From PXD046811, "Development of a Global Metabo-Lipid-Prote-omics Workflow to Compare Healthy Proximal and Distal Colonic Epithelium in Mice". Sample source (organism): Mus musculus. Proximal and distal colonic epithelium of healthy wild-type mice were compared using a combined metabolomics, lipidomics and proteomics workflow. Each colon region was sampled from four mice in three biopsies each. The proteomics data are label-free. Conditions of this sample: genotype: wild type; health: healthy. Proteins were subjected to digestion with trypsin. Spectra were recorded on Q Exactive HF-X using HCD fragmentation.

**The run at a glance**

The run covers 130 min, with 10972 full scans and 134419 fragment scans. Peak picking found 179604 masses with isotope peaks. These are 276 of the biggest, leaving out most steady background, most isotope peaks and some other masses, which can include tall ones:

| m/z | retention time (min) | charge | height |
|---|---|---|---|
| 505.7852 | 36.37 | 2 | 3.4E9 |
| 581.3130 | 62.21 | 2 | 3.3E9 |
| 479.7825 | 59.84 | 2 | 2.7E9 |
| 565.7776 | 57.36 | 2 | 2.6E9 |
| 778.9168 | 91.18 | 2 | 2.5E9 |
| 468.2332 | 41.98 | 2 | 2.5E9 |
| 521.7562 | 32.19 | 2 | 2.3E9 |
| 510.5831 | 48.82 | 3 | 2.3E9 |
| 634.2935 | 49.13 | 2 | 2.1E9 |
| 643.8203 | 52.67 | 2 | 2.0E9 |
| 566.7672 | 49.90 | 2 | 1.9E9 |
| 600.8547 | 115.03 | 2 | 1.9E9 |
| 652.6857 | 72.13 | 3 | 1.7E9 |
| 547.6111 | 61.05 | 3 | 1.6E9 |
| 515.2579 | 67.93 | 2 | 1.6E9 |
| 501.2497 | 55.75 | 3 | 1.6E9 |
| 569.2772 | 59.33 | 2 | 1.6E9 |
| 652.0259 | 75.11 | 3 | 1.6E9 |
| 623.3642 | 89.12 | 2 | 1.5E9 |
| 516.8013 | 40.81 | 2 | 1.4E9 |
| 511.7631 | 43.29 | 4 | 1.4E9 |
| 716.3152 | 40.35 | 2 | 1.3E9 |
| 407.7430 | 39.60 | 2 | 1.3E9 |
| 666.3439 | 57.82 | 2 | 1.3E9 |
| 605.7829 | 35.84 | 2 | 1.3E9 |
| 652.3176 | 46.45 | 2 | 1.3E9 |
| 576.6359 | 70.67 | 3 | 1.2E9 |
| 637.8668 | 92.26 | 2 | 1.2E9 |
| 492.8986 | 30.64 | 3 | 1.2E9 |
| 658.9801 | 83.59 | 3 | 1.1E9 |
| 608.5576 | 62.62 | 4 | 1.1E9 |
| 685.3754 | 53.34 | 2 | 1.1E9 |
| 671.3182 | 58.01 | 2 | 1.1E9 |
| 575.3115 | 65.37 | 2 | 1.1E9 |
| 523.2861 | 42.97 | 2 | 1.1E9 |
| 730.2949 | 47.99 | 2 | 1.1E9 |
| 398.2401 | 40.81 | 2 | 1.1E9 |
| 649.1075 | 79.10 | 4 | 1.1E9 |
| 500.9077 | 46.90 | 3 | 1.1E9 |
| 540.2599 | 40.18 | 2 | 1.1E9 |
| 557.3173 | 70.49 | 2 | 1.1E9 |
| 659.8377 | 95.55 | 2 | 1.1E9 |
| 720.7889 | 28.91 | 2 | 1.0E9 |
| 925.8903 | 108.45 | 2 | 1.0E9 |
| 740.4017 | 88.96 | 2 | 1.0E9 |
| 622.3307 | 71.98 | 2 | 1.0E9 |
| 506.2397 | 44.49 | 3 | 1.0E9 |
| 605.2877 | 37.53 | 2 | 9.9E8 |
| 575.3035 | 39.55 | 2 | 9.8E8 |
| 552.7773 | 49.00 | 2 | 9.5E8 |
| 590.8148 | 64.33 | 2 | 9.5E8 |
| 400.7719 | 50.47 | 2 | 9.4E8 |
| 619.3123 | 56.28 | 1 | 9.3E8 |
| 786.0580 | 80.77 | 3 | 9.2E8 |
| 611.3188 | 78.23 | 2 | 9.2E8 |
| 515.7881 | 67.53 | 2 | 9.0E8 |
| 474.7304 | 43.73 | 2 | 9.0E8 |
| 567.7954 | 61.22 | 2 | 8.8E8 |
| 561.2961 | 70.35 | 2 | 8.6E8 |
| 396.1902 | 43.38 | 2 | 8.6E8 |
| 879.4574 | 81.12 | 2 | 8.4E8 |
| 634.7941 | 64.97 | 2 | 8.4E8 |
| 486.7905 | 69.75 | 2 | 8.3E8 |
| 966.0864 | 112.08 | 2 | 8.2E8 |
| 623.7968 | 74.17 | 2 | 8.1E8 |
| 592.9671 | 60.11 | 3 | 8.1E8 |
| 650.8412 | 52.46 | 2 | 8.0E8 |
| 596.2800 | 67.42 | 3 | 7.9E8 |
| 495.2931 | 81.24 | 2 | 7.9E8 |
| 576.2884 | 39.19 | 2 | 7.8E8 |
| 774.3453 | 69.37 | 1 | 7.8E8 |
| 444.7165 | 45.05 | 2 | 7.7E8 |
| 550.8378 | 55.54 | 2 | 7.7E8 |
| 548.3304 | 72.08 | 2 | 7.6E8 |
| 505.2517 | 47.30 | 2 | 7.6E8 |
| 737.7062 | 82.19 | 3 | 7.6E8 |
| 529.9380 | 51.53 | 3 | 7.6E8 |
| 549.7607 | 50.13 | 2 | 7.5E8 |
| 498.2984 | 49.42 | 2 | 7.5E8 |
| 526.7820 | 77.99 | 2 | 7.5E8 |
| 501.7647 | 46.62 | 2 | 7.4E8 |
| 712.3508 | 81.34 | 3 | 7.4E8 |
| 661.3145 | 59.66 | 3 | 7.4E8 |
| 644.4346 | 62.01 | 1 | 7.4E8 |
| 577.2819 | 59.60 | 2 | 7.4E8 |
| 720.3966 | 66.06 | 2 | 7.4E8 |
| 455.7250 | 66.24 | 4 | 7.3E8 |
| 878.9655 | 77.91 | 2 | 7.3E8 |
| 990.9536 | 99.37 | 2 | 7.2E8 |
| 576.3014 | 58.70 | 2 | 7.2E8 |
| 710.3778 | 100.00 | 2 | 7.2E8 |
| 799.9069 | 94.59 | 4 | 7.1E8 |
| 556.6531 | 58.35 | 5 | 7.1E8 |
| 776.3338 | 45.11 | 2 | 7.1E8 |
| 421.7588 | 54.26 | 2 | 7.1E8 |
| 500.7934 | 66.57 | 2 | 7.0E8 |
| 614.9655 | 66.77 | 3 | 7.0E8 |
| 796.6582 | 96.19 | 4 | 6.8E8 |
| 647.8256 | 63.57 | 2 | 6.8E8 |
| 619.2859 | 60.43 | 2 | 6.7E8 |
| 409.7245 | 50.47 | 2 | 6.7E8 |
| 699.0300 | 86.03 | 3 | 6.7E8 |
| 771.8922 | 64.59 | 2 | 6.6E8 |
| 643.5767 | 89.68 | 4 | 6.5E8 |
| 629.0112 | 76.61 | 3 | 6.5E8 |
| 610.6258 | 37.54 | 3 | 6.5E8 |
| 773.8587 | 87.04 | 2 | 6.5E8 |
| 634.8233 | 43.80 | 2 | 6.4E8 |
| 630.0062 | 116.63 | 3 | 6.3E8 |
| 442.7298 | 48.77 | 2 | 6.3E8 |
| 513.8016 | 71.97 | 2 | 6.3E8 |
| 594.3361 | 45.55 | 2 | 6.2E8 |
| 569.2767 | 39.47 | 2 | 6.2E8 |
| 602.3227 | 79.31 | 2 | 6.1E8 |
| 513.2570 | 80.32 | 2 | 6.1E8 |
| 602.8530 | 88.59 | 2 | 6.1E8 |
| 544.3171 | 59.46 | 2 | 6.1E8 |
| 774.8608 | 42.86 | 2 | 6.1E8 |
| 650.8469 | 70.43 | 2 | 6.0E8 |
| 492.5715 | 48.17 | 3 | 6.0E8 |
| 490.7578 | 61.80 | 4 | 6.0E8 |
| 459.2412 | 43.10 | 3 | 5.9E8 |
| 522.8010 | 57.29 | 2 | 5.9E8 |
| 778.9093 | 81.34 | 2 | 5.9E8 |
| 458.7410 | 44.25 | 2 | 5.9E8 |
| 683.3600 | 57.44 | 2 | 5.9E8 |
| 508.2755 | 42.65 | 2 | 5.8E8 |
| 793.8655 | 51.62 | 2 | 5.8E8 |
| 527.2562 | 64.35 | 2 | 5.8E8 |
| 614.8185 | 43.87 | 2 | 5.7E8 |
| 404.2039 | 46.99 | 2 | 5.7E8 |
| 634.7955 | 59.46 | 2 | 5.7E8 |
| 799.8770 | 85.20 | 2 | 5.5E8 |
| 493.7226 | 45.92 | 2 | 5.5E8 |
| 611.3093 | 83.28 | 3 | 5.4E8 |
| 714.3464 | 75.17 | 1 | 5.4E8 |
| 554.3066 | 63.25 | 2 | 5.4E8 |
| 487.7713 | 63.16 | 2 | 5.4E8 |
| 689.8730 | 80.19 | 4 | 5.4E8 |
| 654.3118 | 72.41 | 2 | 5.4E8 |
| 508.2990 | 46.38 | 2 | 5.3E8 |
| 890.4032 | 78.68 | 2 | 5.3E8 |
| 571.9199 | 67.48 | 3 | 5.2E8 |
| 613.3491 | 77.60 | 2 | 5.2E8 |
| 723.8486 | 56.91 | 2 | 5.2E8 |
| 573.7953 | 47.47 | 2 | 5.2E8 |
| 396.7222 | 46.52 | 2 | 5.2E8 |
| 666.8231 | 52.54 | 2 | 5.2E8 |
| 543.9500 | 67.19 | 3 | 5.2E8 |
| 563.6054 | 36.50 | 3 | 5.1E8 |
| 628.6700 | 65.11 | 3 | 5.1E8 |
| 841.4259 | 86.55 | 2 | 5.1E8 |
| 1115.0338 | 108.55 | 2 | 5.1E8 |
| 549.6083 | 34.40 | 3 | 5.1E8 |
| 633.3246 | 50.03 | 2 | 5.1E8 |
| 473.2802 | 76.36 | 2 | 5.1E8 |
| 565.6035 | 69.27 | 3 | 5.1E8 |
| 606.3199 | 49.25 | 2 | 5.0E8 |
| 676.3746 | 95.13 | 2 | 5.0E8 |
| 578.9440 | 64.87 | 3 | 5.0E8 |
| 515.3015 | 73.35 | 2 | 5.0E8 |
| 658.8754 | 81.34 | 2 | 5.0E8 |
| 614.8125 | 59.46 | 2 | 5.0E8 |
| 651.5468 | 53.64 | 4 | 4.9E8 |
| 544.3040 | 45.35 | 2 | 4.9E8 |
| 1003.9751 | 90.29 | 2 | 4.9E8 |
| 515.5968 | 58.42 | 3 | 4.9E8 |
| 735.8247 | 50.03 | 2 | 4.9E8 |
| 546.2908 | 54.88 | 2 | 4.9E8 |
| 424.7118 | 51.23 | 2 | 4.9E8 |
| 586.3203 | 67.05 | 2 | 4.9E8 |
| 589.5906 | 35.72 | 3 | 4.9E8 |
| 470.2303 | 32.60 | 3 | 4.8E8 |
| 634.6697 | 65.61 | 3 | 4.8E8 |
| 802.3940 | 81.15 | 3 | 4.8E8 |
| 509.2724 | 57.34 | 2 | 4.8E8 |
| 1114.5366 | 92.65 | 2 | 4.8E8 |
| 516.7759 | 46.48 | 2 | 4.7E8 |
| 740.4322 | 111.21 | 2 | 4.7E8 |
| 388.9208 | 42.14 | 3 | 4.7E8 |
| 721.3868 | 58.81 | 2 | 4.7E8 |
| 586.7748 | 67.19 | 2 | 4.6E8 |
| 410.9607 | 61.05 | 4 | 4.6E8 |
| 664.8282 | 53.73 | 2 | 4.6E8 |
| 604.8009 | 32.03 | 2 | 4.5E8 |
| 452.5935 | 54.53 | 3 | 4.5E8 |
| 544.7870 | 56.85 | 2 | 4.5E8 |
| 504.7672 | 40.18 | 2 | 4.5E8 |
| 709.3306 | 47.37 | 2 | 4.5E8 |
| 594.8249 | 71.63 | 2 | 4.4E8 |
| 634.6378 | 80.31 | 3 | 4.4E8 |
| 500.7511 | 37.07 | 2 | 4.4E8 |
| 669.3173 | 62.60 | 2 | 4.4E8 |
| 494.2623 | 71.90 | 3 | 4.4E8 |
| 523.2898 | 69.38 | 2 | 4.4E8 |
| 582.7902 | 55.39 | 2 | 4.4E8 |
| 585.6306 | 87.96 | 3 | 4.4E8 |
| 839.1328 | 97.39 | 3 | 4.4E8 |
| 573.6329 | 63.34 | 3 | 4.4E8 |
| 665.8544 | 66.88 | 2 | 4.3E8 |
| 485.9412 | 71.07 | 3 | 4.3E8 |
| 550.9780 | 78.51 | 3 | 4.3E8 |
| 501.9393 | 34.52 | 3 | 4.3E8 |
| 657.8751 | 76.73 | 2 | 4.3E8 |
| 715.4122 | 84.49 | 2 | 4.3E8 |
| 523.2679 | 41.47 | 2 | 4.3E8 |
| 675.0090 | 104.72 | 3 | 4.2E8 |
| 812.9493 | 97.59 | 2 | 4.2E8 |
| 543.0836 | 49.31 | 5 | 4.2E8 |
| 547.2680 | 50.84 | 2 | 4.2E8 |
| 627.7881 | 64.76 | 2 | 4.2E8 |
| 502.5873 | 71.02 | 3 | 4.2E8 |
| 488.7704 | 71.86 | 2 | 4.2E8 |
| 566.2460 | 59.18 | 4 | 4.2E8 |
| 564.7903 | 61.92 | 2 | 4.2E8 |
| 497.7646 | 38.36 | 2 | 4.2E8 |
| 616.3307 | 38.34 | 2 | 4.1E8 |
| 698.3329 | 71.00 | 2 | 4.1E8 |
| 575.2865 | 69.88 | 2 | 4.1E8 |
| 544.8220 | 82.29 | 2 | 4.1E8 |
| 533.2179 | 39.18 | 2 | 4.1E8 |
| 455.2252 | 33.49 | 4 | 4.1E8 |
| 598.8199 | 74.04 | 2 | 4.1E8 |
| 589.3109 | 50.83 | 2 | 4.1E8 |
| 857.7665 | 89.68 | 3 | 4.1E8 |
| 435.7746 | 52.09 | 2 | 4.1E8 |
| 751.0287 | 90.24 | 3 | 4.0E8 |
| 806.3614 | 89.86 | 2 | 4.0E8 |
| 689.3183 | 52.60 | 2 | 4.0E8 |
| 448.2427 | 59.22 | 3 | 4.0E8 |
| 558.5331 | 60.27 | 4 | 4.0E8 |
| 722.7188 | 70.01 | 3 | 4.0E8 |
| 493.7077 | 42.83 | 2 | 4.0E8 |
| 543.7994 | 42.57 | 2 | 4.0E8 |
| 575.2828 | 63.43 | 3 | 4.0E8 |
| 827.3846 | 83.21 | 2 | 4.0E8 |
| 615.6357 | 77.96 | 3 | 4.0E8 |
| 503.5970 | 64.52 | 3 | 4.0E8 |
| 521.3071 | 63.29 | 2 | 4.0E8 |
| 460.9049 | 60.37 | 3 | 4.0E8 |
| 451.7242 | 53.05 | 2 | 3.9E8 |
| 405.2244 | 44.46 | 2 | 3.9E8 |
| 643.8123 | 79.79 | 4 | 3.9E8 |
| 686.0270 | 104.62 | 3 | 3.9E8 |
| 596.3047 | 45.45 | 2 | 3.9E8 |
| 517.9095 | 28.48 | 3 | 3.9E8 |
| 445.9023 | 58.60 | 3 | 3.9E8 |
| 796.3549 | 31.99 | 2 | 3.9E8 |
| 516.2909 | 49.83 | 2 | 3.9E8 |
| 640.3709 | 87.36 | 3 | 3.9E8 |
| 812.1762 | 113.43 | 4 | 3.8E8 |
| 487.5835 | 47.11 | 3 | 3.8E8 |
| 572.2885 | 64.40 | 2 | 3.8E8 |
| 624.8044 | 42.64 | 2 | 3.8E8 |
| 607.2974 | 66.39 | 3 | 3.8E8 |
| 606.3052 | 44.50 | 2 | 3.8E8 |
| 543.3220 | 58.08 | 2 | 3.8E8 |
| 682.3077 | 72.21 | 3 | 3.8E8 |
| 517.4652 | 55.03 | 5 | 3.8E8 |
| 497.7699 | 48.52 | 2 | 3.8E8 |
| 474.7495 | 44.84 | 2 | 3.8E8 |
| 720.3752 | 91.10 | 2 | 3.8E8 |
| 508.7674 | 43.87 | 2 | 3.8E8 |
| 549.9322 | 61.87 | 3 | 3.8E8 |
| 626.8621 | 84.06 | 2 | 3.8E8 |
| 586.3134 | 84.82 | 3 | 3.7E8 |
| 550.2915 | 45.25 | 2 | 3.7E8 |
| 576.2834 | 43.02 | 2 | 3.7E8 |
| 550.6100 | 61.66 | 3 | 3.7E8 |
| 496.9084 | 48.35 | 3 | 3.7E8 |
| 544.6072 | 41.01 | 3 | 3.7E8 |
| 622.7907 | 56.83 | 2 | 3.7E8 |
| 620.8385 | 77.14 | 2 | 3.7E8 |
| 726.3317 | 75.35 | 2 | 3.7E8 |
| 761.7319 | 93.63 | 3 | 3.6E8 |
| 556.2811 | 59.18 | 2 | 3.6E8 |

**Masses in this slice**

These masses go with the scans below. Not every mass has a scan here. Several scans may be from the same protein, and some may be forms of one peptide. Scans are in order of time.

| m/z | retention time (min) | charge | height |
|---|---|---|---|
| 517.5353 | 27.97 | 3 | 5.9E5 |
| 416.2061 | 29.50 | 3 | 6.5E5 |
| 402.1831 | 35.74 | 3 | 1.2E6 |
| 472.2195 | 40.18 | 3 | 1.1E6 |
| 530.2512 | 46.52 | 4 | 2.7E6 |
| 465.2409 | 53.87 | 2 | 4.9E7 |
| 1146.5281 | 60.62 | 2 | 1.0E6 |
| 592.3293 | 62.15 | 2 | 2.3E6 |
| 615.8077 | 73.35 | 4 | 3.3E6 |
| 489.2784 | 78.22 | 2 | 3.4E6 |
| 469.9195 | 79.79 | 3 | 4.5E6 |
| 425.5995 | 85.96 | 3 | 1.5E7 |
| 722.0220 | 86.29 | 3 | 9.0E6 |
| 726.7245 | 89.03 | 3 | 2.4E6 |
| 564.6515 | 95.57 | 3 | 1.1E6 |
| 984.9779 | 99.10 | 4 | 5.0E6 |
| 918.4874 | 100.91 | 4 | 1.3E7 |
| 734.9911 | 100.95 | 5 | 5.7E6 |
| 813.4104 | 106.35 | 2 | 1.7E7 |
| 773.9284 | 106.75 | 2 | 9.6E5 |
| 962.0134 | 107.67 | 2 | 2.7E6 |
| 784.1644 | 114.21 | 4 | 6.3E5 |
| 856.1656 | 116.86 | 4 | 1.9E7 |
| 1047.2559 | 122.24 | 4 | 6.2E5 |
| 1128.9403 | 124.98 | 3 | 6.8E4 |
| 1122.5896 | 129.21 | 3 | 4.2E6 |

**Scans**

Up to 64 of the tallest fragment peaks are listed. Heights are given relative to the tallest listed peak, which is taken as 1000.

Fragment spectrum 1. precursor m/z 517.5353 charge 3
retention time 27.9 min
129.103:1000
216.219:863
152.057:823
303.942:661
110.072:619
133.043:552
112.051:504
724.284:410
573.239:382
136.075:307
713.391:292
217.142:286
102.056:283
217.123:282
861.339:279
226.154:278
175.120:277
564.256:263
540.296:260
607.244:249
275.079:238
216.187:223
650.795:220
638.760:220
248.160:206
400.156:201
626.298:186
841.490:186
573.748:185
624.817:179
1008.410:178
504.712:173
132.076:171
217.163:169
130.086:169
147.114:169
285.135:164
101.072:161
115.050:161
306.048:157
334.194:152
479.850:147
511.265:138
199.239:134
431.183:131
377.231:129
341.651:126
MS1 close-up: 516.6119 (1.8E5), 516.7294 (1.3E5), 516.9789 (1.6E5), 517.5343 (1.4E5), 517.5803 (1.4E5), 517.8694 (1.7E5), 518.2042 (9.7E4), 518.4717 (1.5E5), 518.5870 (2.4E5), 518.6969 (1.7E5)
Plausible peptides:
#1 GGC[Carbamidomethyl]MHFHC[Carbamidomethyl]TQC[Carbamidomethyl]R, 99%
What each peak is: imm H at 110.072, imm C(cam) at 133.043, y5 at 724.284, y8^2 at 573.239, y6 at 861.339, y1 at 175.120, y4 at 564.256, b3 at 275.079, y9^2 at 638.760, y7 at 1008.410, y7^2 at 504.712, imm Q at 101.072, b2 at 115.050, y6^2 at 431.183

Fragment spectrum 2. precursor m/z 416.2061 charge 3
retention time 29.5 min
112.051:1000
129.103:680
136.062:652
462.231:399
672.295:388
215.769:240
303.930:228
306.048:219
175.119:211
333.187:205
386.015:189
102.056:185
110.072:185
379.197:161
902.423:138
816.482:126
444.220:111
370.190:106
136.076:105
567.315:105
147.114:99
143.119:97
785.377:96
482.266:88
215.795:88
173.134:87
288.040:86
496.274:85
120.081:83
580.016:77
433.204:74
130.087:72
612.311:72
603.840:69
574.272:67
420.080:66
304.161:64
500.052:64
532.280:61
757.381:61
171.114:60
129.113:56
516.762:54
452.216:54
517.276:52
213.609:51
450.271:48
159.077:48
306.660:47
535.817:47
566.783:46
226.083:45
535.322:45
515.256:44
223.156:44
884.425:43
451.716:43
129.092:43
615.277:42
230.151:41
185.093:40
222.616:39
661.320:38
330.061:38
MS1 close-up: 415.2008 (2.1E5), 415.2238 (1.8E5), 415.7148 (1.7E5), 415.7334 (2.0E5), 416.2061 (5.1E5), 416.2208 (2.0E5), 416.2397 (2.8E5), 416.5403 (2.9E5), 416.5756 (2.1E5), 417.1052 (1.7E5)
Plausible peptides:
#1 VDREDGIEGTR, 99%
What each peak is: y4 at 462.231, b6 at 672.295, y1 at 175.119, y3 at 333.187, imm E at 102.056, y4-H2O at 444.220, b7 at 785.377, y10^2 at 574.272, a7 at 757.381, imm R at 129.113, y9^2 at 516.762, b5 at 615.277, y4-H2O^2 at 222.616

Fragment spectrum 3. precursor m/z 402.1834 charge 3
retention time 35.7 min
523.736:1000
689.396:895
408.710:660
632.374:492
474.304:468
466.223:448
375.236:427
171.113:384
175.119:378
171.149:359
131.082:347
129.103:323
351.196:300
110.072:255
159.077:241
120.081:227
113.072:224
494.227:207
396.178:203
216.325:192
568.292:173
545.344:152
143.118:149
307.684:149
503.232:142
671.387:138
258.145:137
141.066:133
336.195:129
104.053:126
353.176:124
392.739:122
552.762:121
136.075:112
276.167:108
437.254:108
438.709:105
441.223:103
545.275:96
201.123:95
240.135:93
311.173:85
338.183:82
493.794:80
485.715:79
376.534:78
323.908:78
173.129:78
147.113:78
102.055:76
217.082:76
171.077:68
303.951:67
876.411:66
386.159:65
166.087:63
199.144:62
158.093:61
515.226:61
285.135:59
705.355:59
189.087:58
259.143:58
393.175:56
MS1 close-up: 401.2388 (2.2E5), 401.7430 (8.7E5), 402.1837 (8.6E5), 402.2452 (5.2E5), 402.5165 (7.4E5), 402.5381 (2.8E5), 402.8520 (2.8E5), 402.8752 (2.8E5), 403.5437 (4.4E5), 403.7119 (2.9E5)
Plausible peptides:
#1 GTDDDRPSWR, 99%
What each peak is: y8^2 at 523.736, y6^2 at 408.710, y7^2 at 466.223, y1 at 175.119, a2 at 131.082, y5^2 at 351.196, b2 at 159.077, p-H2O^3 at 396.178, b2-H2O at 141.066, y1-NH3 at 158.093, y8-NH3^2 at 515.226
Probable co-eluting peptide: LGSAVVTR [z=2] - b2 at 171.113, b3 at 258.145, y2 at 276.167, y3 at 375.236, y4 at 474.304, y5 at 545.344, y6 at 632.374, y7 at 689.396

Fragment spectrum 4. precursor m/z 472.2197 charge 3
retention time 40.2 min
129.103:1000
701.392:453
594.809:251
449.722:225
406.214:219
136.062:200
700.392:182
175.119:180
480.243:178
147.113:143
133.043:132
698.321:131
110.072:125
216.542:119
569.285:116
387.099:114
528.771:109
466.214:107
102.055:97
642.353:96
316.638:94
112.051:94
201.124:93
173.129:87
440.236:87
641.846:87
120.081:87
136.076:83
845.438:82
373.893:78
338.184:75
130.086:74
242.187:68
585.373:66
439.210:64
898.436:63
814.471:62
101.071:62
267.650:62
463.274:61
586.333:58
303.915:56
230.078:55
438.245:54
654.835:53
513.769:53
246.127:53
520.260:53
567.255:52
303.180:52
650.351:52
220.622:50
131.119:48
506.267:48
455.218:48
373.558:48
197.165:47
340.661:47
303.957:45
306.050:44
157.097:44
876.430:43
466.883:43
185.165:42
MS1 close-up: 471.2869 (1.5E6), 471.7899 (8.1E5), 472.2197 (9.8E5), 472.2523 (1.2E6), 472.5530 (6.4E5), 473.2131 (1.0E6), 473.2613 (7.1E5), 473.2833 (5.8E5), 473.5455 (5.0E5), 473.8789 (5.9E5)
Plausible peptides:
#1 QDC[Carbamidomethyl]ISLEEHQR, 99%
What each peak is: y7^2 at 449.722, y6^2 at 406.214, y1 at 175.119, imm C(cam) at 133.043, y5 at 698.321, imm H at 110.072, y4 at 569.285, b3-NH3 at 387.099, p-H2O^3 at 466.214, imm E at 102.055, y3 at 440.236, y7 at 898.436, a1 at 101.071, y2 at 303.180, y3^2 at 220.622, y8^2 at 506.267, y5-H2O^2 at 340.661

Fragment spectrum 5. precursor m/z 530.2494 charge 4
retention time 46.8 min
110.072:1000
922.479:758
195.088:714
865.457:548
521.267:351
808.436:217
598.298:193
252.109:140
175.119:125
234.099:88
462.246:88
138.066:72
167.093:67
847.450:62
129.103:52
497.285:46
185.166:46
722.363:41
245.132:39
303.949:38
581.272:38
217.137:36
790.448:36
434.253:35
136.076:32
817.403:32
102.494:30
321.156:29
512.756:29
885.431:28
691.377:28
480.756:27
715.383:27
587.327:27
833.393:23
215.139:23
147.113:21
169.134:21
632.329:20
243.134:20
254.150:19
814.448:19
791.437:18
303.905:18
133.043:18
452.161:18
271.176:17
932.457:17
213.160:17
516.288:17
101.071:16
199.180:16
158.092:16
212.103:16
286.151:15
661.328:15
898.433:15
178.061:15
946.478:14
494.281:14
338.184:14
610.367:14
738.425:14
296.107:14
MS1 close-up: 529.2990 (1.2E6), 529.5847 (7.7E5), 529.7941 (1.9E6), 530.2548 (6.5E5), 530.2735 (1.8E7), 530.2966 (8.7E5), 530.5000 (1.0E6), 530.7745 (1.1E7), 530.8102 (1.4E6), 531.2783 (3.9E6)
Plausible peptides:
#1 C[Carbamidomethyl]SQSLKQDC[Carbamidomethyl]ISLEEHQR, 60%
#2 something unlisted, 40%
What each peak is: imm H at 110.072, y1 at 175.119, a1 at 133.043, imm Q at 101.071, y1-NH3 at 158.092, y2-NH3 at 286.151, y7 at 898.433
Probable co-eluting peptide: HGGPLPYYR [z=2] - b2 at 195.088, b3 at 252.109, y2 at 338.184, b5 at 462.246, y4 at 598.298, b7 at 722.363, y6 at 808.436, y7 at 865.457, b8 at 885.431, y8 at 922.479

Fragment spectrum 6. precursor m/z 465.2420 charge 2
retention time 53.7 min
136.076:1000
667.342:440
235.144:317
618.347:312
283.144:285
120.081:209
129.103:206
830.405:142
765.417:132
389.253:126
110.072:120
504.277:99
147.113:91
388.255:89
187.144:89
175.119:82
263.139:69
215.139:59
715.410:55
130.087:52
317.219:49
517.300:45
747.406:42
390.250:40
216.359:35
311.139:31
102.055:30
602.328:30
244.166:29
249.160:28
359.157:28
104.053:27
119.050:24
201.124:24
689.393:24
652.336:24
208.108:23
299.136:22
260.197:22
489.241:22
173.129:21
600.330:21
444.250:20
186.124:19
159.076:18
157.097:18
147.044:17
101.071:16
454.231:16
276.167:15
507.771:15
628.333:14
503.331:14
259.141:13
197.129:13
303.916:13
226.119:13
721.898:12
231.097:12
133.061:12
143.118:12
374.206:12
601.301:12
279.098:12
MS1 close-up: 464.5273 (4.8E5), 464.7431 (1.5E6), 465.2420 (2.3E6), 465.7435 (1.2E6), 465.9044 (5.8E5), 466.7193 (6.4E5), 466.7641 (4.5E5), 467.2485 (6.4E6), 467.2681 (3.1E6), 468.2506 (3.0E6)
Plausible peptides:
#1 VYYDLTR, 95%
What each peak is: imm Y at 136.076, y5 at 667.342, a2 at 235.144, y6 at 830.405, y3 at 389.253, y4 at 504.277, internal LT-CO at 187.144, y1 at 175.119, b2 at 263.139, internal LT at 215.139, y2 at 276.167, y2-NH3 at 259.141, internal LT-H2O at 197.129, internal YD at 279.098

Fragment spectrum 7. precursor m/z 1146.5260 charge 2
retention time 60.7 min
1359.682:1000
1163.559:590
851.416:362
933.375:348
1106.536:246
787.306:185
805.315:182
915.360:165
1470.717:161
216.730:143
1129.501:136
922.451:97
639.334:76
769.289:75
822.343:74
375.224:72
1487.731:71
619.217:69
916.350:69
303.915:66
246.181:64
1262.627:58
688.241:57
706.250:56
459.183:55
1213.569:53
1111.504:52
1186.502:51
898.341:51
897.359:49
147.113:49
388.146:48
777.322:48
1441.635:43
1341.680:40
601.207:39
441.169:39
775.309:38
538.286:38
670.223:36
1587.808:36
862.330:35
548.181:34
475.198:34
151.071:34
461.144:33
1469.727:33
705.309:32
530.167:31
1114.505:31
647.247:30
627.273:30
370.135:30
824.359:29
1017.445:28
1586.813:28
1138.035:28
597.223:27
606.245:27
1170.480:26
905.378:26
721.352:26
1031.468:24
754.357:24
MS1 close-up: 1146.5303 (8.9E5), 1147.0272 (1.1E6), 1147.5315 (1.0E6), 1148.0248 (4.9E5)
Plausible peptides:
#1 ASGGGEC[Carbamidomethyl]SVQPVGPSAPDTYEVK, 99%
What each peak is: y13 at 1359.682, y11 at 1163.559, y7 at 851.416, b10 at 933.375, y10 at 1106.536, b9-H2O at 787.306, b9 at 805.315, b10-H2O at 915.360, y14-NH3 at 1470.717, b12 at 1129.501, y8 at 922.451, y5 at 639.334, y3 at 375.224, y14 at 1487.731, b7 at 619.217, b10-NH3 at 916.350, y2 at 246.181, y12 at 1262.627, b8-H2O at 688.241, b8 at 706.250, b6 at 459.183, b13 at 1186.502, y1 at 147.113, a9 at 777.322, b16 at 1441.635, y13-H2O at 1341.680, b7-H2O at 601.207, b6-H2O at 441.169, y4 at 538.286, y15+i at 1587.808, internal C[Carbamidomethyl]SVQ at 475.198, y14-H2O at 1469.727, internal PDTYEV at 705.309, y15 at 1586.813, internal PDTYE at 606.245, a10 at 905.378, y6 at 754.357

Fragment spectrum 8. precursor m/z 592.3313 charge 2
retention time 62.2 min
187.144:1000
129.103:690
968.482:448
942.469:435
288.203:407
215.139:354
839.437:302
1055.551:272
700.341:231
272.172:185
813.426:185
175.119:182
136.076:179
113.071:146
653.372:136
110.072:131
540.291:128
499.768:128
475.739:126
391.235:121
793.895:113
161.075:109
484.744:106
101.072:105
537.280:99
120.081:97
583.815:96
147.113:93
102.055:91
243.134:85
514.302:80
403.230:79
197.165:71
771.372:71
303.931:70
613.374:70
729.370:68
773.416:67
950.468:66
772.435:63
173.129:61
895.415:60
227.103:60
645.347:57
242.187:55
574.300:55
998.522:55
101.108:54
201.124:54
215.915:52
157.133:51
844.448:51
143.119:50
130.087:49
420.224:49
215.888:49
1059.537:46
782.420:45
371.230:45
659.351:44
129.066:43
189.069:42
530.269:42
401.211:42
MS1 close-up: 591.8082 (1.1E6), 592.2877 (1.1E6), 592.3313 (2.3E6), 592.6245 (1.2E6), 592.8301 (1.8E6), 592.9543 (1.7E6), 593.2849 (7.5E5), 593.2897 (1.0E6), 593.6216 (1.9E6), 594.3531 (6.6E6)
Plausible peptides:
#1 KLEIYFQSR, 90%
What each peak is: y7 at 942.469, y8 at 1055.551, y5 at 700.341, y6 at 813.426, y1 at 175.119, imm Y at 136.076, imm Q at 101.072, y4 at 537.280, imm F at 120.081, p-NH3^2 at 583.815, imm E at 102.055, b2 at 242.187, a1 at 101.108, b3 at 371.230
Probable co-eluting peptide: TLEGELHDLR [z=2] - b2 at 215.139, y2 at 288.203, y3 at 403.230, y4 at 540.291, y5 at 653.372, y6 at 782.420, y7 at 839.437, b8 at 895.415, y8 at 968.482

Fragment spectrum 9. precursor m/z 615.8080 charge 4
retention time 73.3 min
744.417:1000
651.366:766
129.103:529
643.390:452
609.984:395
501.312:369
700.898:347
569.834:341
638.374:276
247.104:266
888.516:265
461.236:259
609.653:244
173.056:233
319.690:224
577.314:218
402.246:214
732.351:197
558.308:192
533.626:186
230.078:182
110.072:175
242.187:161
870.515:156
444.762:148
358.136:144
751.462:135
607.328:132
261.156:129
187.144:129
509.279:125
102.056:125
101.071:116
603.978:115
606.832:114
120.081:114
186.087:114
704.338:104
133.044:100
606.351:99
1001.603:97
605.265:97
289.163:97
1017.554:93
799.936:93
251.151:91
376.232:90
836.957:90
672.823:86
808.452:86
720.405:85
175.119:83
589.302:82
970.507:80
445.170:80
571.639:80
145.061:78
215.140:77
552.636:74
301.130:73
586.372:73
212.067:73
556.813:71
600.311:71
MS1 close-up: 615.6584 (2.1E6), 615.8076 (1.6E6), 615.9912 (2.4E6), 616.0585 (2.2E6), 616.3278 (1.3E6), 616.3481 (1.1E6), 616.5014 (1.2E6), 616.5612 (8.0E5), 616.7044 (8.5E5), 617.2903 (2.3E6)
Plausible peptides:
#1 KIPSLKVDC[Carbamidomethyl]AVLDC[Carbamidomethyl]EDGVAENK, 90%
What each peak is: y1-H2O at 129.103, y4 at 461.236, y7 at 732.351, b2 at 242.187, y2 at 261.156, imm E at 102.056, imm C(cam) at 133.044, b11^2 at 606.351, b13^2 at 720.405, b10^2 at 556.813, y6-NH3 at 600.311
Probable co-eluting peptide: TLM[Oxidation]NLGGLAVAR [z=2] - y1 at 175.119, b2 at 215.140, y6 at 586.372, b5 at 589.302, y7 at 643.390, y9 at 870.515, y10 at 1017.554

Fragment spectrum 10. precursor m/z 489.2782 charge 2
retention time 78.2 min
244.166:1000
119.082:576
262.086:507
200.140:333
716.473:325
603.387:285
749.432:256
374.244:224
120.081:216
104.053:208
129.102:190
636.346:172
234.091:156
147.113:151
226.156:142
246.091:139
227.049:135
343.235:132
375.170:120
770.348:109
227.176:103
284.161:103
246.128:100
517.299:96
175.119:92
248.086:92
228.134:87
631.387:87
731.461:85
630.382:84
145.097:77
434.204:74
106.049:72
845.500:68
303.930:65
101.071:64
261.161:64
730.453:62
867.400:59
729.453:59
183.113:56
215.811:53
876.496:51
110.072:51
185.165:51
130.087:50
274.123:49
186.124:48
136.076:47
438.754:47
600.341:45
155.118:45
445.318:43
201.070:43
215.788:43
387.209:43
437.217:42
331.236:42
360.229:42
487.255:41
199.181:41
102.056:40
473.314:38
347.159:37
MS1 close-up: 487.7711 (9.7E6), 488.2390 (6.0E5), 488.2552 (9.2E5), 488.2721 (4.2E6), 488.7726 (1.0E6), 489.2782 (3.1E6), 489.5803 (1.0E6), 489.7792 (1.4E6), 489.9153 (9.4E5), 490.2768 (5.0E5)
Plausible peptides:
#1 TC[Carbamidomethyl]ILFVPK, 99%
What each peak is: y2 at 244.166, b2 at 262.086, y6 at 716.473, y5 at 603.387, internal ILF at 374.244, imm F at 120.081, y1-H2O at 129.102, a2 at 234.091, y1 at 147.113, y2-H2O at 226.156, y3 at 343.235, b3 at 375.170, y7 at 876.496, y1-NH3 at 130.087, y7^2 at 438.754, internal C[Carbamidomethyl]IL at 387.209, internal LFV at 360.229, internal ILFV at 473.314
Probable co-eluting peptide: KGVDSIPGFEFDR [z=3] - y1 at 175.119, b2 at 186.124, y3 at 437.217, b5 at 487.255, y6 at 770.348, y7 at 867.400

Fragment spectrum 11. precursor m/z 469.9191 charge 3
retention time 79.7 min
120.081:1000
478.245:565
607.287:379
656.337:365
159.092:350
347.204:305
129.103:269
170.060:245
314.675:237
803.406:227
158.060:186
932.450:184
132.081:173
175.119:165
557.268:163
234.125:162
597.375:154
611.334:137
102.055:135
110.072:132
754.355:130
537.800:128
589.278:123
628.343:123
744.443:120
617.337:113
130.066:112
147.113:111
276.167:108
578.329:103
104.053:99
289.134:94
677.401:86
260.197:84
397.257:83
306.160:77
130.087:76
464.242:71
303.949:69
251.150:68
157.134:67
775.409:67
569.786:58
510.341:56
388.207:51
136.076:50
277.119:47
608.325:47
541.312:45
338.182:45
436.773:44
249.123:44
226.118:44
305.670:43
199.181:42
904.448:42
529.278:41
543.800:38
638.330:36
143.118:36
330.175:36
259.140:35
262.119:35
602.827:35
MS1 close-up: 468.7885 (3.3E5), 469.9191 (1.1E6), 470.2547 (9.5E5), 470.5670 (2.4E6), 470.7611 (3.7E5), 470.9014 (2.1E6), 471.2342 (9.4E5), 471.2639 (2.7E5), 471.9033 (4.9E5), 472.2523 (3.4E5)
Plausible peptides:
#1 WFSDKFSLHLK, 99%
What each peak is: imm F at 120.081, imm W at 159.092, y1-H2O at 129.103, y5 at 597.375, y10^2 at 611.334, imm H at 110.072, y9^2 at 537.800, y6 at 744.443, y1 at 147.113, y2 at 260.197, y3 at 397.257, a2 at 306.160, y1-NH3 at 130.087, p-NH3^3 at 464.242, y4 at 510.341, internal SLH at 338.182, y7^2 at 436.773, y10-NH3^2 at 602.827
Probable co-eluting peptide: DGVREVFEMATR [z=3] - y1 at 175.119, y2 at 276.167, y3 at 347.204, y4 at 478.245, b5 at 557.268, y5 at 607.287, b6 at 656.337, y6 at 754.355, b7 at 803.406, b8 at 932.450

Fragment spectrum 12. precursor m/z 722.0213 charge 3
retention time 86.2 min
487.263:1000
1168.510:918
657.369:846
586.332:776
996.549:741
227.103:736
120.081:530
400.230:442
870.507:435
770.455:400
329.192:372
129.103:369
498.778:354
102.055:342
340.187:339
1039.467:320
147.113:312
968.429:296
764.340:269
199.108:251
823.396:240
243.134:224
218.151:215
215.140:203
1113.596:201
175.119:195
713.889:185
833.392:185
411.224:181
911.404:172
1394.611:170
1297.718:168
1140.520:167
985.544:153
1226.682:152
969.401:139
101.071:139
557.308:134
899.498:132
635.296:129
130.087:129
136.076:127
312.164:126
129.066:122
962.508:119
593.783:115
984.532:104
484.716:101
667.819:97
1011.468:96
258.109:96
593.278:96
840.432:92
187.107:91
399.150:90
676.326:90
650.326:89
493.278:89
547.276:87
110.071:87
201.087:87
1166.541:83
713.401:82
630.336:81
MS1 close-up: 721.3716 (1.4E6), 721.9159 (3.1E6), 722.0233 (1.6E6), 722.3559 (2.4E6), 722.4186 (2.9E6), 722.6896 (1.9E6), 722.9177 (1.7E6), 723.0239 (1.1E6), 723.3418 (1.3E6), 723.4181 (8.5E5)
Plausible peptides:
#1 RAFMEEFGAEPELAVSAPGR, 99%
What each peak is: y5 at 487.263, b10 at 1168.510, y7 at 657.369, y6 at 586.332, y10 at 996.549, internal EP at 227.103, imm F at 120.081, y4 at 400.230, y8 at 770.455, y3 at 329.192, y10^2 at 498.778, imm E at 102.055, internal PEL at 340.187, b9 at 1039.467, b8 at 968.429, b6 at 764.340, internal EP-CO at 199.108, internal EL at 243.134, internal EL-CO at 215.140, y1 at 175.119, internal PELA at 411.224, b7 at 911.404, b12 at 1394.611, a10 at 1140.520, internal GA-CO at 101.071, y9 at 899.498, b5 at 635.296, y3-NH3 at 312.164, internal GA at 129.066, b8^2 at 484.716, a9 at 1011.468, internal GAE at 258.109, internal VS at 187.107, internal AE at 201.087
Probable co-eluting peptide: GHPDLQGQPADDIFESIGDR [z=3] - y6 at 676.326, y7 at 823.396, b8 at 833.392, y10 at 1166.541

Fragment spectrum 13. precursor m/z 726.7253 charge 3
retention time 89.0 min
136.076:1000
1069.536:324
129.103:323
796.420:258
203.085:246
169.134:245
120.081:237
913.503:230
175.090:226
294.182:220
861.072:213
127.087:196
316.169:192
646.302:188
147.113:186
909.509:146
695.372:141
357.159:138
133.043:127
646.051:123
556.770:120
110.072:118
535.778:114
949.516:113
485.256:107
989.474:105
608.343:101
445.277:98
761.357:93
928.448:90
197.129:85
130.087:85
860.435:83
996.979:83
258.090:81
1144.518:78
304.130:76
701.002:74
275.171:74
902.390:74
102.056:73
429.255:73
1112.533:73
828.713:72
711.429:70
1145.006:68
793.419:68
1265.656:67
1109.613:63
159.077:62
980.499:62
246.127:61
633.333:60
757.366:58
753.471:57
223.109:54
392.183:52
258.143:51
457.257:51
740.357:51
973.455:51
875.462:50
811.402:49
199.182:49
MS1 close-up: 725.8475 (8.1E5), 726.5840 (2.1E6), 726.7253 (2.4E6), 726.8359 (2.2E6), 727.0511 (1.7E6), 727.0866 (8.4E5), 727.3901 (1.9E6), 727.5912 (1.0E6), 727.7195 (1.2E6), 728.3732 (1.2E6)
Plausible peptides:
#1 AMLIKPVC[Carbamidomethyl]PVC[Carbamidomethyl]LTSYGIQK, 99%
What each peak is: imm Y at 136.076, y9 at 1069.536, y1-H2O at 129.103, y7 at 796.420, b2 at 203.085, internal PV-CO at 169.134, b8 at 913.503, a2 at 175.090, b3 at 316.169, y1 at 147.113, y8 at 909.509, y6 at 695.372, internal PVC[Carbamidomethyl] at 357.159, imm C(cam) at 133.043, internal KPVC[Carbamidomethyl] at 485.256, y5 at 608.343, y4 at 445.277, internal PV at 197.129, y1-NH3 at 130.087, internal C[Carbamidomethyl]P at 258.090, y2 at 275.171, b4 at 429.255, y11 at 1265.656, b10 at 1109.613, y11^2 at 633.333, b7 at 753.471, y2-NH3 at 258.143, b8^2 at 457.257, y15^2 at 875.462, y14^2 at 811.402

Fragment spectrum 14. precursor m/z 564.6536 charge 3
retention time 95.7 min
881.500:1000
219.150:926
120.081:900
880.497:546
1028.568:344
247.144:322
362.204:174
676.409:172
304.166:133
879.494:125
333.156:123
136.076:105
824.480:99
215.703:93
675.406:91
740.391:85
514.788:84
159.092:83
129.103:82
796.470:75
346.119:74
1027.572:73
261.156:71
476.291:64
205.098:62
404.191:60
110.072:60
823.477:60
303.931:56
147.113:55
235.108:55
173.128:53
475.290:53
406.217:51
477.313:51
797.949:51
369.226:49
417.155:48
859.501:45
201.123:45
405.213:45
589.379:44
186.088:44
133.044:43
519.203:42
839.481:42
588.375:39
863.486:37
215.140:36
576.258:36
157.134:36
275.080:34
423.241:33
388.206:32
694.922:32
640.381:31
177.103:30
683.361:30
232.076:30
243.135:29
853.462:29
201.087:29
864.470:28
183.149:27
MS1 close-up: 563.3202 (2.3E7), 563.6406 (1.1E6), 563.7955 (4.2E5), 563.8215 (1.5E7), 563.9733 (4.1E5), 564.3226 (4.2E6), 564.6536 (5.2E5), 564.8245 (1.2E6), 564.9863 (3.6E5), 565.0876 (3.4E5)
Plausible peptides:
#1 HLLLYQALGWQPPR, 90%
What each peak is: imm Y at 136.076, y6 at 740.391, imm W at 159.092, imm H at 110.072, b4 at 477.313, y3 at 369.226, b7 at 839.481, b5 at 640.381, y5 at 683.361, y7 at 853.462

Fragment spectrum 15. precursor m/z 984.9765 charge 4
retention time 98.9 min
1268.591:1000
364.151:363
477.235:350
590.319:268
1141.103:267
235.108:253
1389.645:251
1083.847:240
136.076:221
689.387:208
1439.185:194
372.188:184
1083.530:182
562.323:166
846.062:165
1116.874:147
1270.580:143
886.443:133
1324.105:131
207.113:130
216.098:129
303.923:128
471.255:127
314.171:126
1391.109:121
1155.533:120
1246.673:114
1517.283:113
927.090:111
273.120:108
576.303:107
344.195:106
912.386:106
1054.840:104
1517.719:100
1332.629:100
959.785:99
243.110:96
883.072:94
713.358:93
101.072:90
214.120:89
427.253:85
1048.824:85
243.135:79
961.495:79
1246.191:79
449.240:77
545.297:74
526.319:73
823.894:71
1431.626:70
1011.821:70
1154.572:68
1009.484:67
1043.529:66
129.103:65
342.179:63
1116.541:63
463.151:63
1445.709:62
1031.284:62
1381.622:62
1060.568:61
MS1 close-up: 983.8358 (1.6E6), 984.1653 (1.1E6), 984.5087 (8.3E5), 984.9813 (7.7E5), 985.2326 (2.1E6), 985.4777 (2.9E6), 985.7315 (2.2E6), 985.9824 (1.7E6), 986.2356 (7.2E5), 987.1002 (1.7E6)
Plausible peptides:
#1 YAELLVSQGVVNQPEYEEEISKYDKIC[Carbamidomethyl]EEAFTR, 99%
What each peak is: y10 at 1268.591, b3 at 364.151, b4 at 477.235, b5 at 590.319, b2 at 235.108, y22^2 at 1389.645, imm Y at 136.076, b6 at 689.387, y23^2 at 1439.185, internal VSQG at 372.188, a5 at 562.323, y20^3 at 846.062, y28^3+i at 1116.874, y21-NH3^2 at 1324.105, a2 at 207.113, internal SQ at 216.098, internal AEL at 314.171, y18^2 at 1155.533, internal SQG at 273.120, y7 at 912.386, y21^2 at 1332.629, y23^3 at 959.785, internal NQ at 243.110, imm Q at 101.072, internal VN at 214.120, internal AELL at 427.253, internal EL at 243.135, b9 at 961.495, a4 at 449.240, y13^2 at 823.894, y25^3 at 1011.821, y16^2 at 1009.484, b10-NH3 at 1043.529, internal VNQ at 342.179, y28^3 at 1116.541, b10 at 1060.568

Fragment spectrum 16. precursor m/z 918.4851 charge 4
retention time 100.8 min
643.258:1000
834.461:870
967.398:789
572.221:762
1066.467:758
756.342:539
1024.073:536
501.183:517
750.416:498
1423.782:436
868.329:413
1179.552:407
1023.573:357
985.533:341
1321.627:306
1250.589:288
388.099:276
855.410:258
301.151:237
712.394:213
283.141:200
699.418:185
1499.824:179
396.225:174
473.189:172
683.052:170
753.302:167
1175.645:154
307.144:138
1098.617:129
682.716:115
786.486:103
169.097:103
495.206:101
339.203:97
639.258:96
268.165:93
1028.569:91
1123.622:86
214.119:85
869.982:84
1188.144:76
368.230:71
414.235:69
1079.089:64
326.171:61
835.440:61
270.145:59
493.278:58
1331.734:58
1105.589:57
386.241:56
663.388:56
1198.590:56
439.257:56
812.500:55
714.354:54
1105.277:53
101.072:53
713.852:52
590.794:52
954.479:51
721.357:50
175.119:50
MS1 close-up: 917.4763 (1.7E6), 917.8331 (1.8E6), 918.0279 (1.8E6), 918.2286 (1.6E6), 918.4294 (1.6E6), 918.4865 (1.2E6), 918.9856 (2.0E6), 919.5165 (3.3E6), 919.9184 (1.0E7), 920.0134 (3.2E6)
Plausible peptides:
#1 SSLATMAHAQSLVEAQPNVDKLVEDHLAVQSLIR, 60%
#2 something unlisted, 40%
What each peak is: y18^2+i at 1024.073, y18^2 at 1023.573, y18^3+i at 683.052, y18^3 at 682.716, y7 at 786.486, y19-NH3^2 at 1079.089, b3-H2O at 270.145, b12 at 1198.590, b14^2+i at 714.354, imm Q at 101.072, b14^2 at 713.852, b12-H2O^2 at 590.794, y1 at 175.119
Probable co-eluting peptide: VNSLPEVLPILNSNEAK [z=2] - b2 at 214.119, b3 at 301.151, b4 at 414.235, y9 at 985.533, y10 at 1098.617, y13 at 1423.782

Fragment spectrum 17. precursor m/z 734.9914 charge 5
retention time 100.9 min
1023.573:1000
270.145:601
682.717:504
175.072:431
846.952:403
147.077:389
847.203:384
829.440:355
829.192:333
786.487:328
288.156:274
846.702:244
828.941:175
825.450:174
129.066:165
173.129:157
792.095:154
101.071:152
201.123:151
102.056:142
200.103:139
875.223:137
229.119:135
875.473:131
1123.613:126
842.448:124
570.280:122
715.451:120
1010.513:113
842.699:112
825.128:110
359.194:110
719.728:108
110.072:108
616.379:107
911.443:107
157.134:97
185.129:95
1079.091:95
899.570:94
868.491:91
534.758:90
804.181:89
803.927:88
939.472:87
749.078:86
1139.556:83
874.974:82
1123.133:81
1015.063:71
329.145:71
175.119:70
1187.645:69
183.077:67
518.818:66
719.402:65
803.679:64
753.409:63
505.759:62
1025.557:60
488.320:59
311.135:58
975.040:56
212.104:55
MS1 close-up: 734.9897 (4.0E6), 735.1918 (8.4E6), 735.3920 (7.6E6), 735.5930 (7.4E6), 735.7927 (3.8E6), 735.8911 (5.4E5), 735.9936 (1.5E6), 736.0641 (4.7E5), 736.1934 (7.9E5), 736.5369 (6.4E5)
Plausible peptides:
#1 SSLATMAHAQSLVEAQPNVDKLVEDHLAVQSLIR, 90%
What each peak is: y18^2 at 1023.573, b3-H2O at 270.145, y18^3 at 682.717, b2 at 175.072, a2 at 147.077, y7 at 786.487, b3 at 288.156, internal SL-CO at 173.129, y21^3 at 792.095, imm Q at 101.071, internal SL at 201.123, imm E at 102.056, internal AQ at 200.103, internal VE at 229.119, y6 at 715.451, y22^3 at 825.128, b4 at 359.194, imm H at 110.072, y5 at 616.379, internal LA-CO at 157.134, internal LA at 185.129, y19-NH3^2 at 1079.091, y8 at 899.570, y15^2 at 868.491, y20^3 at 749.078, y20^2 at 1123.133, y18-NH3^2 at 1015.063, internal EAQ at 329.145, y1 at 175.119, y21^2 at 1187.645, y9^2 at 518.818, y4 at 488.320, internal EAQ-H2O at 311.135, y17^2 at 975.040, internal PN at 212.104

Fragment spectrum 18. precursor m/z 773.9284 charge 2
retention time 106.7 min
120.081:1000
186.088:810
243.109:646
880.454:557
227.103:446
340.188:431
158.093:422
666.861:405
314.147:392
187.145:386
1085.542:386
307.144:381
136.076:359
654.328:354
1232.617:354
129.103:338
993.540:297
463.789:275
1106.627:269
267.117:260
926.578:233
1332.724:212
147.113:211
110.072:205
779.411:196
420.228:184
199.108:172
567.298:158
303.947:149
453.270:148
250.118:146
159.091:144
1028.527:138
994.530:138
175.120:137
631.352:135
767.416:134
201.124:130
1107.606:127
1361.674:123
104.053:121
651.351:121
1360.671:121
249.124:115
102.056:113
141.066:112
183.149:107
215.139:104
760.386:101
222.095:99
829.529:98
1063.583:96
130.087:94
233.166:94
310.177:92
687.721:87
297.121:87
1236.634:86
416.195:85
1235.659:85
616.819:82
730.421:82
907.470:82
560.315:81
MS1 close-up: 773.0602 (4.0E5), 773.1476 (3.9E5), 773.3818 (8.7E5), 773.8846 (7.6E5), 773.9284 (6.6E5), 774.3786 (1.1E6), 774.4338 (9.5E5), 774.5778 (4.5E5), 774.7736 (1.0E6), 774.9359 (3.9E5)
Plausible peptides:
#1 TLPELITQFDLTR, 99%
What each peak is: imm F at 120.081, y7 at 880.454, internal LPE at 340.188, y1-NH3 at 158.093, y11^2 at 666.861, a2 at 187.145, y8 at 993.540, y9 at 1106.627, y11 at 1332.724, y6 at 779.411, internal LPEL at 453.270, y1 at 175.120, y5 at 651.351, imm E at 102.056, b2 at 215.139, y10 at 1235.659
Probable co-eluting peptide: NAGAFGFNISFLC[Carbamidomethyl]K [z=2] - y1 at 147.113, b2 at 186.088, b3 at 243.109, y2 at 307.144, b4 at 314.147, y3 at 420.228, y4 at 567.298, y5 at 654.328, y6 at 767.416, y8 at 1028.527, y9 at 1085.542, y10 at 1232.617, y12 at 1360.671

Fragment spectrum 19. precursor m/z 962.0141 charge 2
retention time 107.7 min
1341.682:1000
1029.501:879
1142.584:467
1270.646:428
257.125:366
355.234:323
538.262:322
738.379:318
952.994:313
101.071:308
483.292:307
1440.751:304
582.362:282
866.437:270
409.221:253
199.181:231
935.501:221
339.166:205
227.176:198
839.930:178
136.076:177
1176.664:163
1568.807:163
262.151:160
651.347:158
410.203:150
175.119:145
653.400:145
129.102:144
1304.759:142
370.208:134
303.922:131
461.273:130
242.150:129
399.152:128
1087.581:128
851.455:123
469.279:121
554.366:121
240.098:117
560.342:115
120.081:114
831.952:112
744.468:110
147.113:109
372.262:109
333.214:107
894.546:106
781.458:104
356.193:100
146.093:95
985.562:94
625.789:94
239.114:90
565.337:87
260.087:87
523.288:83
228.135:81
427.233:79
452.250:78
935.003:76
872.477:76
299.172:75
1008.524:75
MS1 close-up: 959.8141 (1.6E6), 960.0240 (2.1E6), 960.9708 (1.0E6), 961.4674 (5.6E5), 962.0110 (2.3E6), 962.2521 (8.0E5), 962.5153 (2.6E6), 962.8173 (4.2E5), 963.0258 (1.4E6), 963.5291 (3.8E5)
Plausible peptides:
#1 LLQQVAQIYQSIEFSR, 90%
What each peak is: y11 at 1341.682, y8 at 1029.501, y9 at 1142.584, y10 at 1270.646, internal QQ at 257.125, b3 at 355.234, y4 at 538.262, y6 at 738.379, imm Q at 101.071, b4 at 483.292, y12 at 1440.751, b5 at 582.362, y7 at 866.437, y3 at 409.221, a2 at 199.181, b2 at 227.176, y14-H2O^2 at 839.930, imm Y at 136.076, y13 at 1568.807, y2 at 262.151, y5 at 651.347, y1 at 175.119, b6 at 653.400, internal LQQ at 370.208, internal LQ at 242.150, internal LQQV at 469.279, a5 at 554.366, imm F at 120.081, b8 at 894.546, b7 at 781.458, internal QQV at 356.193, b5-NH3 at 565.337, internal QV at 228.135, internal QQVA at 427.233, internal QVA at 299.172

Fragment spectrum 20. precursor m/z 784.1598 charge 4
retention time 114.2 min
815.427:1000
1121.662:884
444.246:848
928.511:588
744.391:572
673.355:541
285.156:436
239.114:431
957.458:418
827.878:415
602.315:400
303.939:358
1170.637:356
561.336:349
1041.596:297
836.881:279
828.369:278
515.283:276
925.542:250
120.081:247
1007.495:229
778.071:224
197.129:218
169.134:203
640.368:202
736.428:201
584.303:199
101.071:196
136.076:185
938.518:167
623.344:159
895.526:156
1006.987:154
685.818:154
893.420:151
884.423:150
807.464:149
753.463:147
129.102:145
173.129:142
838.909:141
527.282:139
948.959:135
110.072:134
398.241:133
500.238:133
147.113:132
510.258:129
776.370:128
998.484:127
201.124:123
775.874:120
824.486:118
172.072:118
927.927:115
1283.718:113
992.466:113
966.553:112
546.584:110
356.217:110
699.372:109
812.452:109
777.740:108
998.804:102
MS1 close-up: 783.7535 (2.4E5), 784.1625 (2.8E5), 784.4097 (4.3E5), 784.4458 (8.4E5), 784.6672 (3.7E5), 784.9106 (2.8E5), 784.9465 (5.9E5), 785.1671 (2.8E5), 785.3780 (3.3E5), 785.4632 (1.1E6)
Plausible peptides:
#1 HTPPDVEREPPDQSSIQVPVLLLEYFK, 90%
What each peak is: y9 at 1121.662, b2 at 239.114, b17^2 at 957.458, b15-H2O^2 at 827.878, y20-H2O^2 at 1170.637, y9^2 at 561.336, b15^2 at 836.881, b15-NH3^2 at 828.369, y7 at 925.542, imm F at 120.081, b18^2+i at 1007.495, imm Q at 101.071, imm Y at 136.076, b18^2 at 1006.987, b12^2 at 685.818, b16^2 at 893.420, b16-H2O^2 at 884.423, y1-H2O at 129.102, imm H at 110.072, b13^3 at 500.238, y1 at 147.113, b7 at 776.370, b18-NH3^2 at 998.484, internal LLE at 356.217, y5 at 699.372, y6 at 812.452
Probable co-eluting peptide: GNLLELLAAASAPAEK [z=2] - b2 at 172.072, b3 at 285.156, b4 at 398.241, y4 at 444.246, y5 at 515.283, b5 at 527.282, y6 at 602.315, b6 at 640.368, y7 at 673.355, y8 at 744.391, y9 at 815.427, b8 at 824.486, b9 at 895.526, y10 at 928.511, y11 at 1041.596, y13 at 1283.718

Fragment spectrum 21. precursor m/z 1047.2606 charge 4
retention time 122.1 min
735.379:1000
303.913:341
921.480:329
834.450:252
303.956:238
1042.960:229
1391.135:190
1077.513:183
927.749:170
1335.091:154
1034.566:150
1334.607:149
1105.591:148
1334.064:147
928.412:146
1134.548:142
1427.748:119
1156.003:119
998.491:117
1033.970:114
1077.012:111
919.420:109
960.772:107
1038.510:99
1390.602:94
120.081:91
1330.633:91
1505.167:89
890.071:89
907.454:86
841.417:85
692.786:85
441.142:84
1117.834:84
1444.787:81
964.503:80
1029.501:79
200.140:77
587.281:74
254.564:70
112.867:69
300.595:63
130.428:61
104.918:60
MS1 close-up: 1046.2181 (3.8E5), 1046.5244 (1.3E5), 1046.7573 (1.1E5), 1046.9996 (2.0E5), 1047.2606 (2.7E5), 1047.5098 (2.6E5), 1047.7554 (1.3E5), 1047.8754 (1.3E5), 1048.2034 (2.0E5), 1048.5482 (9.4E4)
Plausible peptides:
#1 LMVESHYSLRDDYEVSC[Carbamidomethyl]PELDQLVEAALSVPGVYGSR as its M+2 isotope, 80%
#2 LMVESHYSLRDDYEVSC[Carbamidomethyl]PELDQ[Deamidated]LVEAALSVPGVYGSR as its M+1 isotope, 10%
Deamidation and a 13C precursor both add about 1 Da.
What each peak is under the best match: y7 at 735.379, y9 at 921.480, y8 at 834.450, b17^2 at 1042.960, y10 at 1034.566, y11 at 1105.591, b22^2 at 1334.064, b19^2 at 1156.003, b17-H2O^2 at 1033.970, b15^2 at 919.420

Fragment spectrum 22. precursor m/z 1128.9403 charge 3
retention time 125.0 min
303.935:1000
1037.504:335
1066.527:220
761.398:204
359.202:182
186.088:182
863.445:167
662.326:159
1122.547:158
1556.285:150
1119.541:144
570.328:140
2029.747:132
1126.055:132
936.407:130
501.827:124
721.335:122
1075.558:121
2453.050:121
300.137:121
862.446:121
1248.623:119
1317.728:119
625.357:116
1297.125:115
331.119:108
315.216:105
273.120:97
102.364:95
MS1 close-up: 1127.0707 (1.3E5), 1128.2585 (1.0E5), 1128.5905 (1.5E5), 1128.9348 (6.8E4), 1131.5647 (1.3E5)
Plausible peptides:
#1 VNLIGEHTDYNQGLVLPMALELVTVM[Oxidation]VGSPR as its M+3 isotope, 45%
#2 VNLIGEHTDYNQGLVLPMALELVTVMVGSP[Oxidation]R as its M+3 isotope, 15%
#3 something unlisted, 40%
The fragments leave the site open.
What each peak is under the best match: y7 at 761.398, y3 at 359.202, y8+i at 863.445, y6 at 662.326, b13^2 at 721.335, y8 at 862.446

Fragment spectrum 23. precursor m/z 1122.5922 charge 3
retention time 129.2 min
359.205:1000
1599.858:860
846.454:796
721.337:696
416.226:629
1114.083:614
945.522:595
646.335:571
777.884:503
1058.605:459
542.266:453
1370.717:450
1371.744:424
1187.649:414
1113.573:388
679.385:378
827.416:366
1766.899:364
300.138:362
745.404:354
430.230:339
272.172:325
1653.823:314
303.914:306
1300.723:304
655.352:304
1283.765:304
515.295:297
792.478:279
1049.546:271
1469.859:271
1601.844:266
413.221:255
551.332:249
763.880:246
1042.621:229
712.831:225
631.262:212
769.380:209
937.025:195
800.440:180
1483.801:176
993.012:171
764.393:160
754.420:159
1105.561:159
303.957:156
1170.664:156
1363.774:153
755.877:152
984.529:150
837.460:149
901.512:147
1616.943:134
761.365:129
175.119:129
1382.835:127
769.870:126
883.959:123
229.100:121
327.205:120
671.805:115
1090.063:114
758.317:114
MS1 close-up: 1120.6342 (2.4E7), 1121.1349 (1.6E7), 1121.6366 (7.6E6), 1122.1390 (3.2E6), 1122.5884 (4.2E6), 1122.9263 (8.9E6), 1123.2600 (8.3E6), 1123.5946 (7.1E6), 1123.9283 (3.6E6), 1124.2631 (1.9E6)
Plausible peptides:
#1 VNLIGEHTDYNQGLVLPMALELVTVMVGSPR, 99%
What each peak is: y3 at 359.205, y15 at 1599.858, y8 at 846.454, b13^2 at 721.337, y4 at 416.226, y9 at 945.522, y6 at 646.335, b14^2 at 777.884, y10 at 1058.605, internal PMALE at 542.266, y25^2 at 1370.717, y11 at 1187.649, b15^2 at 827.416, b16 at 1766.899, internal PMA at 300.138, y7 at 745.404, y2 at 272.172, b15 at 1653.823, y12 at 1300.723, internal PMALEL at 655.352, y5 at 515.295, internal LPMA at 413.221, b13-NH3^2 at 712.831, y15^2 at 800.440, y1 at 175.119, b16^2 at 883.959, internal PM at 229.100, b3 at 327.205, b20^2 at 1090.063

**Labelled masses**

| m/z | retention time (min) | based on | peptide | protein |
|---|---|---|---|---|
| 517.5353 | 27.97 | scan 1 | GGC[Carbamidomethyl]MHFHC[Carbamidomethyl]TQC[Carbamidomethyl]R | Rnf31 |
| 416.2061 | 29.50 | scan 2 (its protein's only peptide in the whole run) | VDREDGIEGTR | Uimc1 (rests on one peptide) |
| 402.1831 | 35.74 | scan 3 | GTDDDRPSWR | Eif3a |
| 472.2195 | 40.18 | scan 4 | QDC[Carbamidomethyl]ISLEEHQR | Dtx3l |
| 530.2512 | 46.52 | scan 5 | C[Carbamidomethyl]SQSLKQDC[Carbamidomethyl]ISLEEHQR (uncertain) | Dtx3l, if the peptide is right |
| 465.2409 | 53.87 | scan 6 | VYYDLTR | Ogdh |
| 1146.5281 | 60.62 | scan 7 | ASGGGEC[Carbamidomethyl]SVQPVGPSAPDTYEVK | Dtx3l |
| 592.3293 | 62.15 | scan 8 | KLEIYFQSR | Dtx3l |
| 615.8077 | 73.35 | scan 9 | KIPSLKVDC[Carbamidomethyl]AVLDC[Carbamidomethyl]EDGVAENK | Clybl |
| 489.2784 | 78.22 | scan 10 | TC[Carbamidomethyl]ILFVPK | Dtx3l |
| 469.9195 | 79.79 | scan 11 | WFSDKFSLHLK | Clybl |
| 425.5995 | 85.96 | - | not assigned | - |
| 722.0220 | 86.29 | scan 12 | RAFMEEFGAEPELAVSAPGR | Galk1 |
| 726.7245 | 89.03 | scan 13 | AMLIKPVC[Carbamidomethyl]PVC[Carbamidomethyl]LTSYGIQK | Dtx3l |
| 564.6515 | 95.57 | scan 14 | HLLLYQALGWQPPR | Ears2 |
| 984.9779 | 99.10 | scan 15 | YAELLVSQGVVNQPEYEEEISKYDKIC[Carbamidomethyl]EEAFTR | Ogdh |
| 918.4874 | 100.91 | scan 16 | SSLATMAHAQSLVEAQPNVDKLVEDHLAVQSLIR (uncertain) | Ogdh, if the peptide is right |
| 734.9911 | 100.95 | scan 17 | SSLATMAHAQSLVEAQPNVDKLVEDHLAVQSLIR | Ogdh |
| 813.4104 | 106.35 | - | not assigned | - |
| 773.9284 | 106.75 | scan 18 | TLPELITQFDLTR | Ears2 |
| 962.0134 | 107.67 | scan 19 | LLQQVAQIYQSIEFSR | Eif3a |
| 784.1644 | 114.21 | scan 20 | HTPPDVEREPPDQSSIQVPVLLLEYFK | Dtx3l |
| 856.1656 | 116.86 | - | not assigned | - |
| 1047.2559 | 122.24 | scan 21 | LMVESHYSLRDDYEVSC[Carbamidomethyl]PELDQLVEAALSVPGVYGSR as its M+2 isotope (uncertain) | Galk1 |
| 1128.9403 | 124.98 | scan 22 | VNLIGEHTDYNQGLVLPMALELVTVM[Oxidation]VGSPR as its M+3 isotope (only a guess) | Galk1, if the peptide is right |
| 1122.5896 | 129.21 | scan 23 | VNLIGEHTDYNQGLVLPMALELVTVMVGSPR | Galk1 |

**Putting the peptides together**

- Scans 3 and 19: 2 peptides of Eukaryotic translation initiation factor 3 subunit A (Eif3a, P23116). These scans cover residues 439-454 and 981-990 of its 1344 residues.
- Scans 4, 7, 8, 10, 13 and 20: 6 peptides of E3 ubiquitin-protein ligase DTX3L (Dtx3l, Q3UIR3). These scans cover residues 25-56, 226-252, 312-322, 420-427 and 597-615 of its 748 residues. Scan 5 may belong here too.
- Scans 6, 15 and 17: 3 peptides of 2-oxoglutarate dehydrogenase complex component E1 (Ogdh, Q60597). These scans cover residues 102-135, 540-572 and 908-914 of its 1023 residues. Scan 16 may belong here too.
- Scans 9 and 11: 2 peptides of Citramalyl-CoA lyase, mitochondrial (Clybl, Q8R4N0). These scans cover residues 59-80 and 144-154 of its 338 residues.
- Scans 12, 21 and 23: 3 peptides of Galactokinase (Galk1, Q9R0N0). These scans cover residues 18-68 and 306-342 of its 392 residues. Scan 22 may belong here too.
- Scans 14 and 18: 2 peptides of Nondiscriminating glutamyl-tRNA synthetase EARS2, mitochondrial (Ears2, Q9CXJ1). These scans cover residues 257-270 and 326-338 of its 523 residues.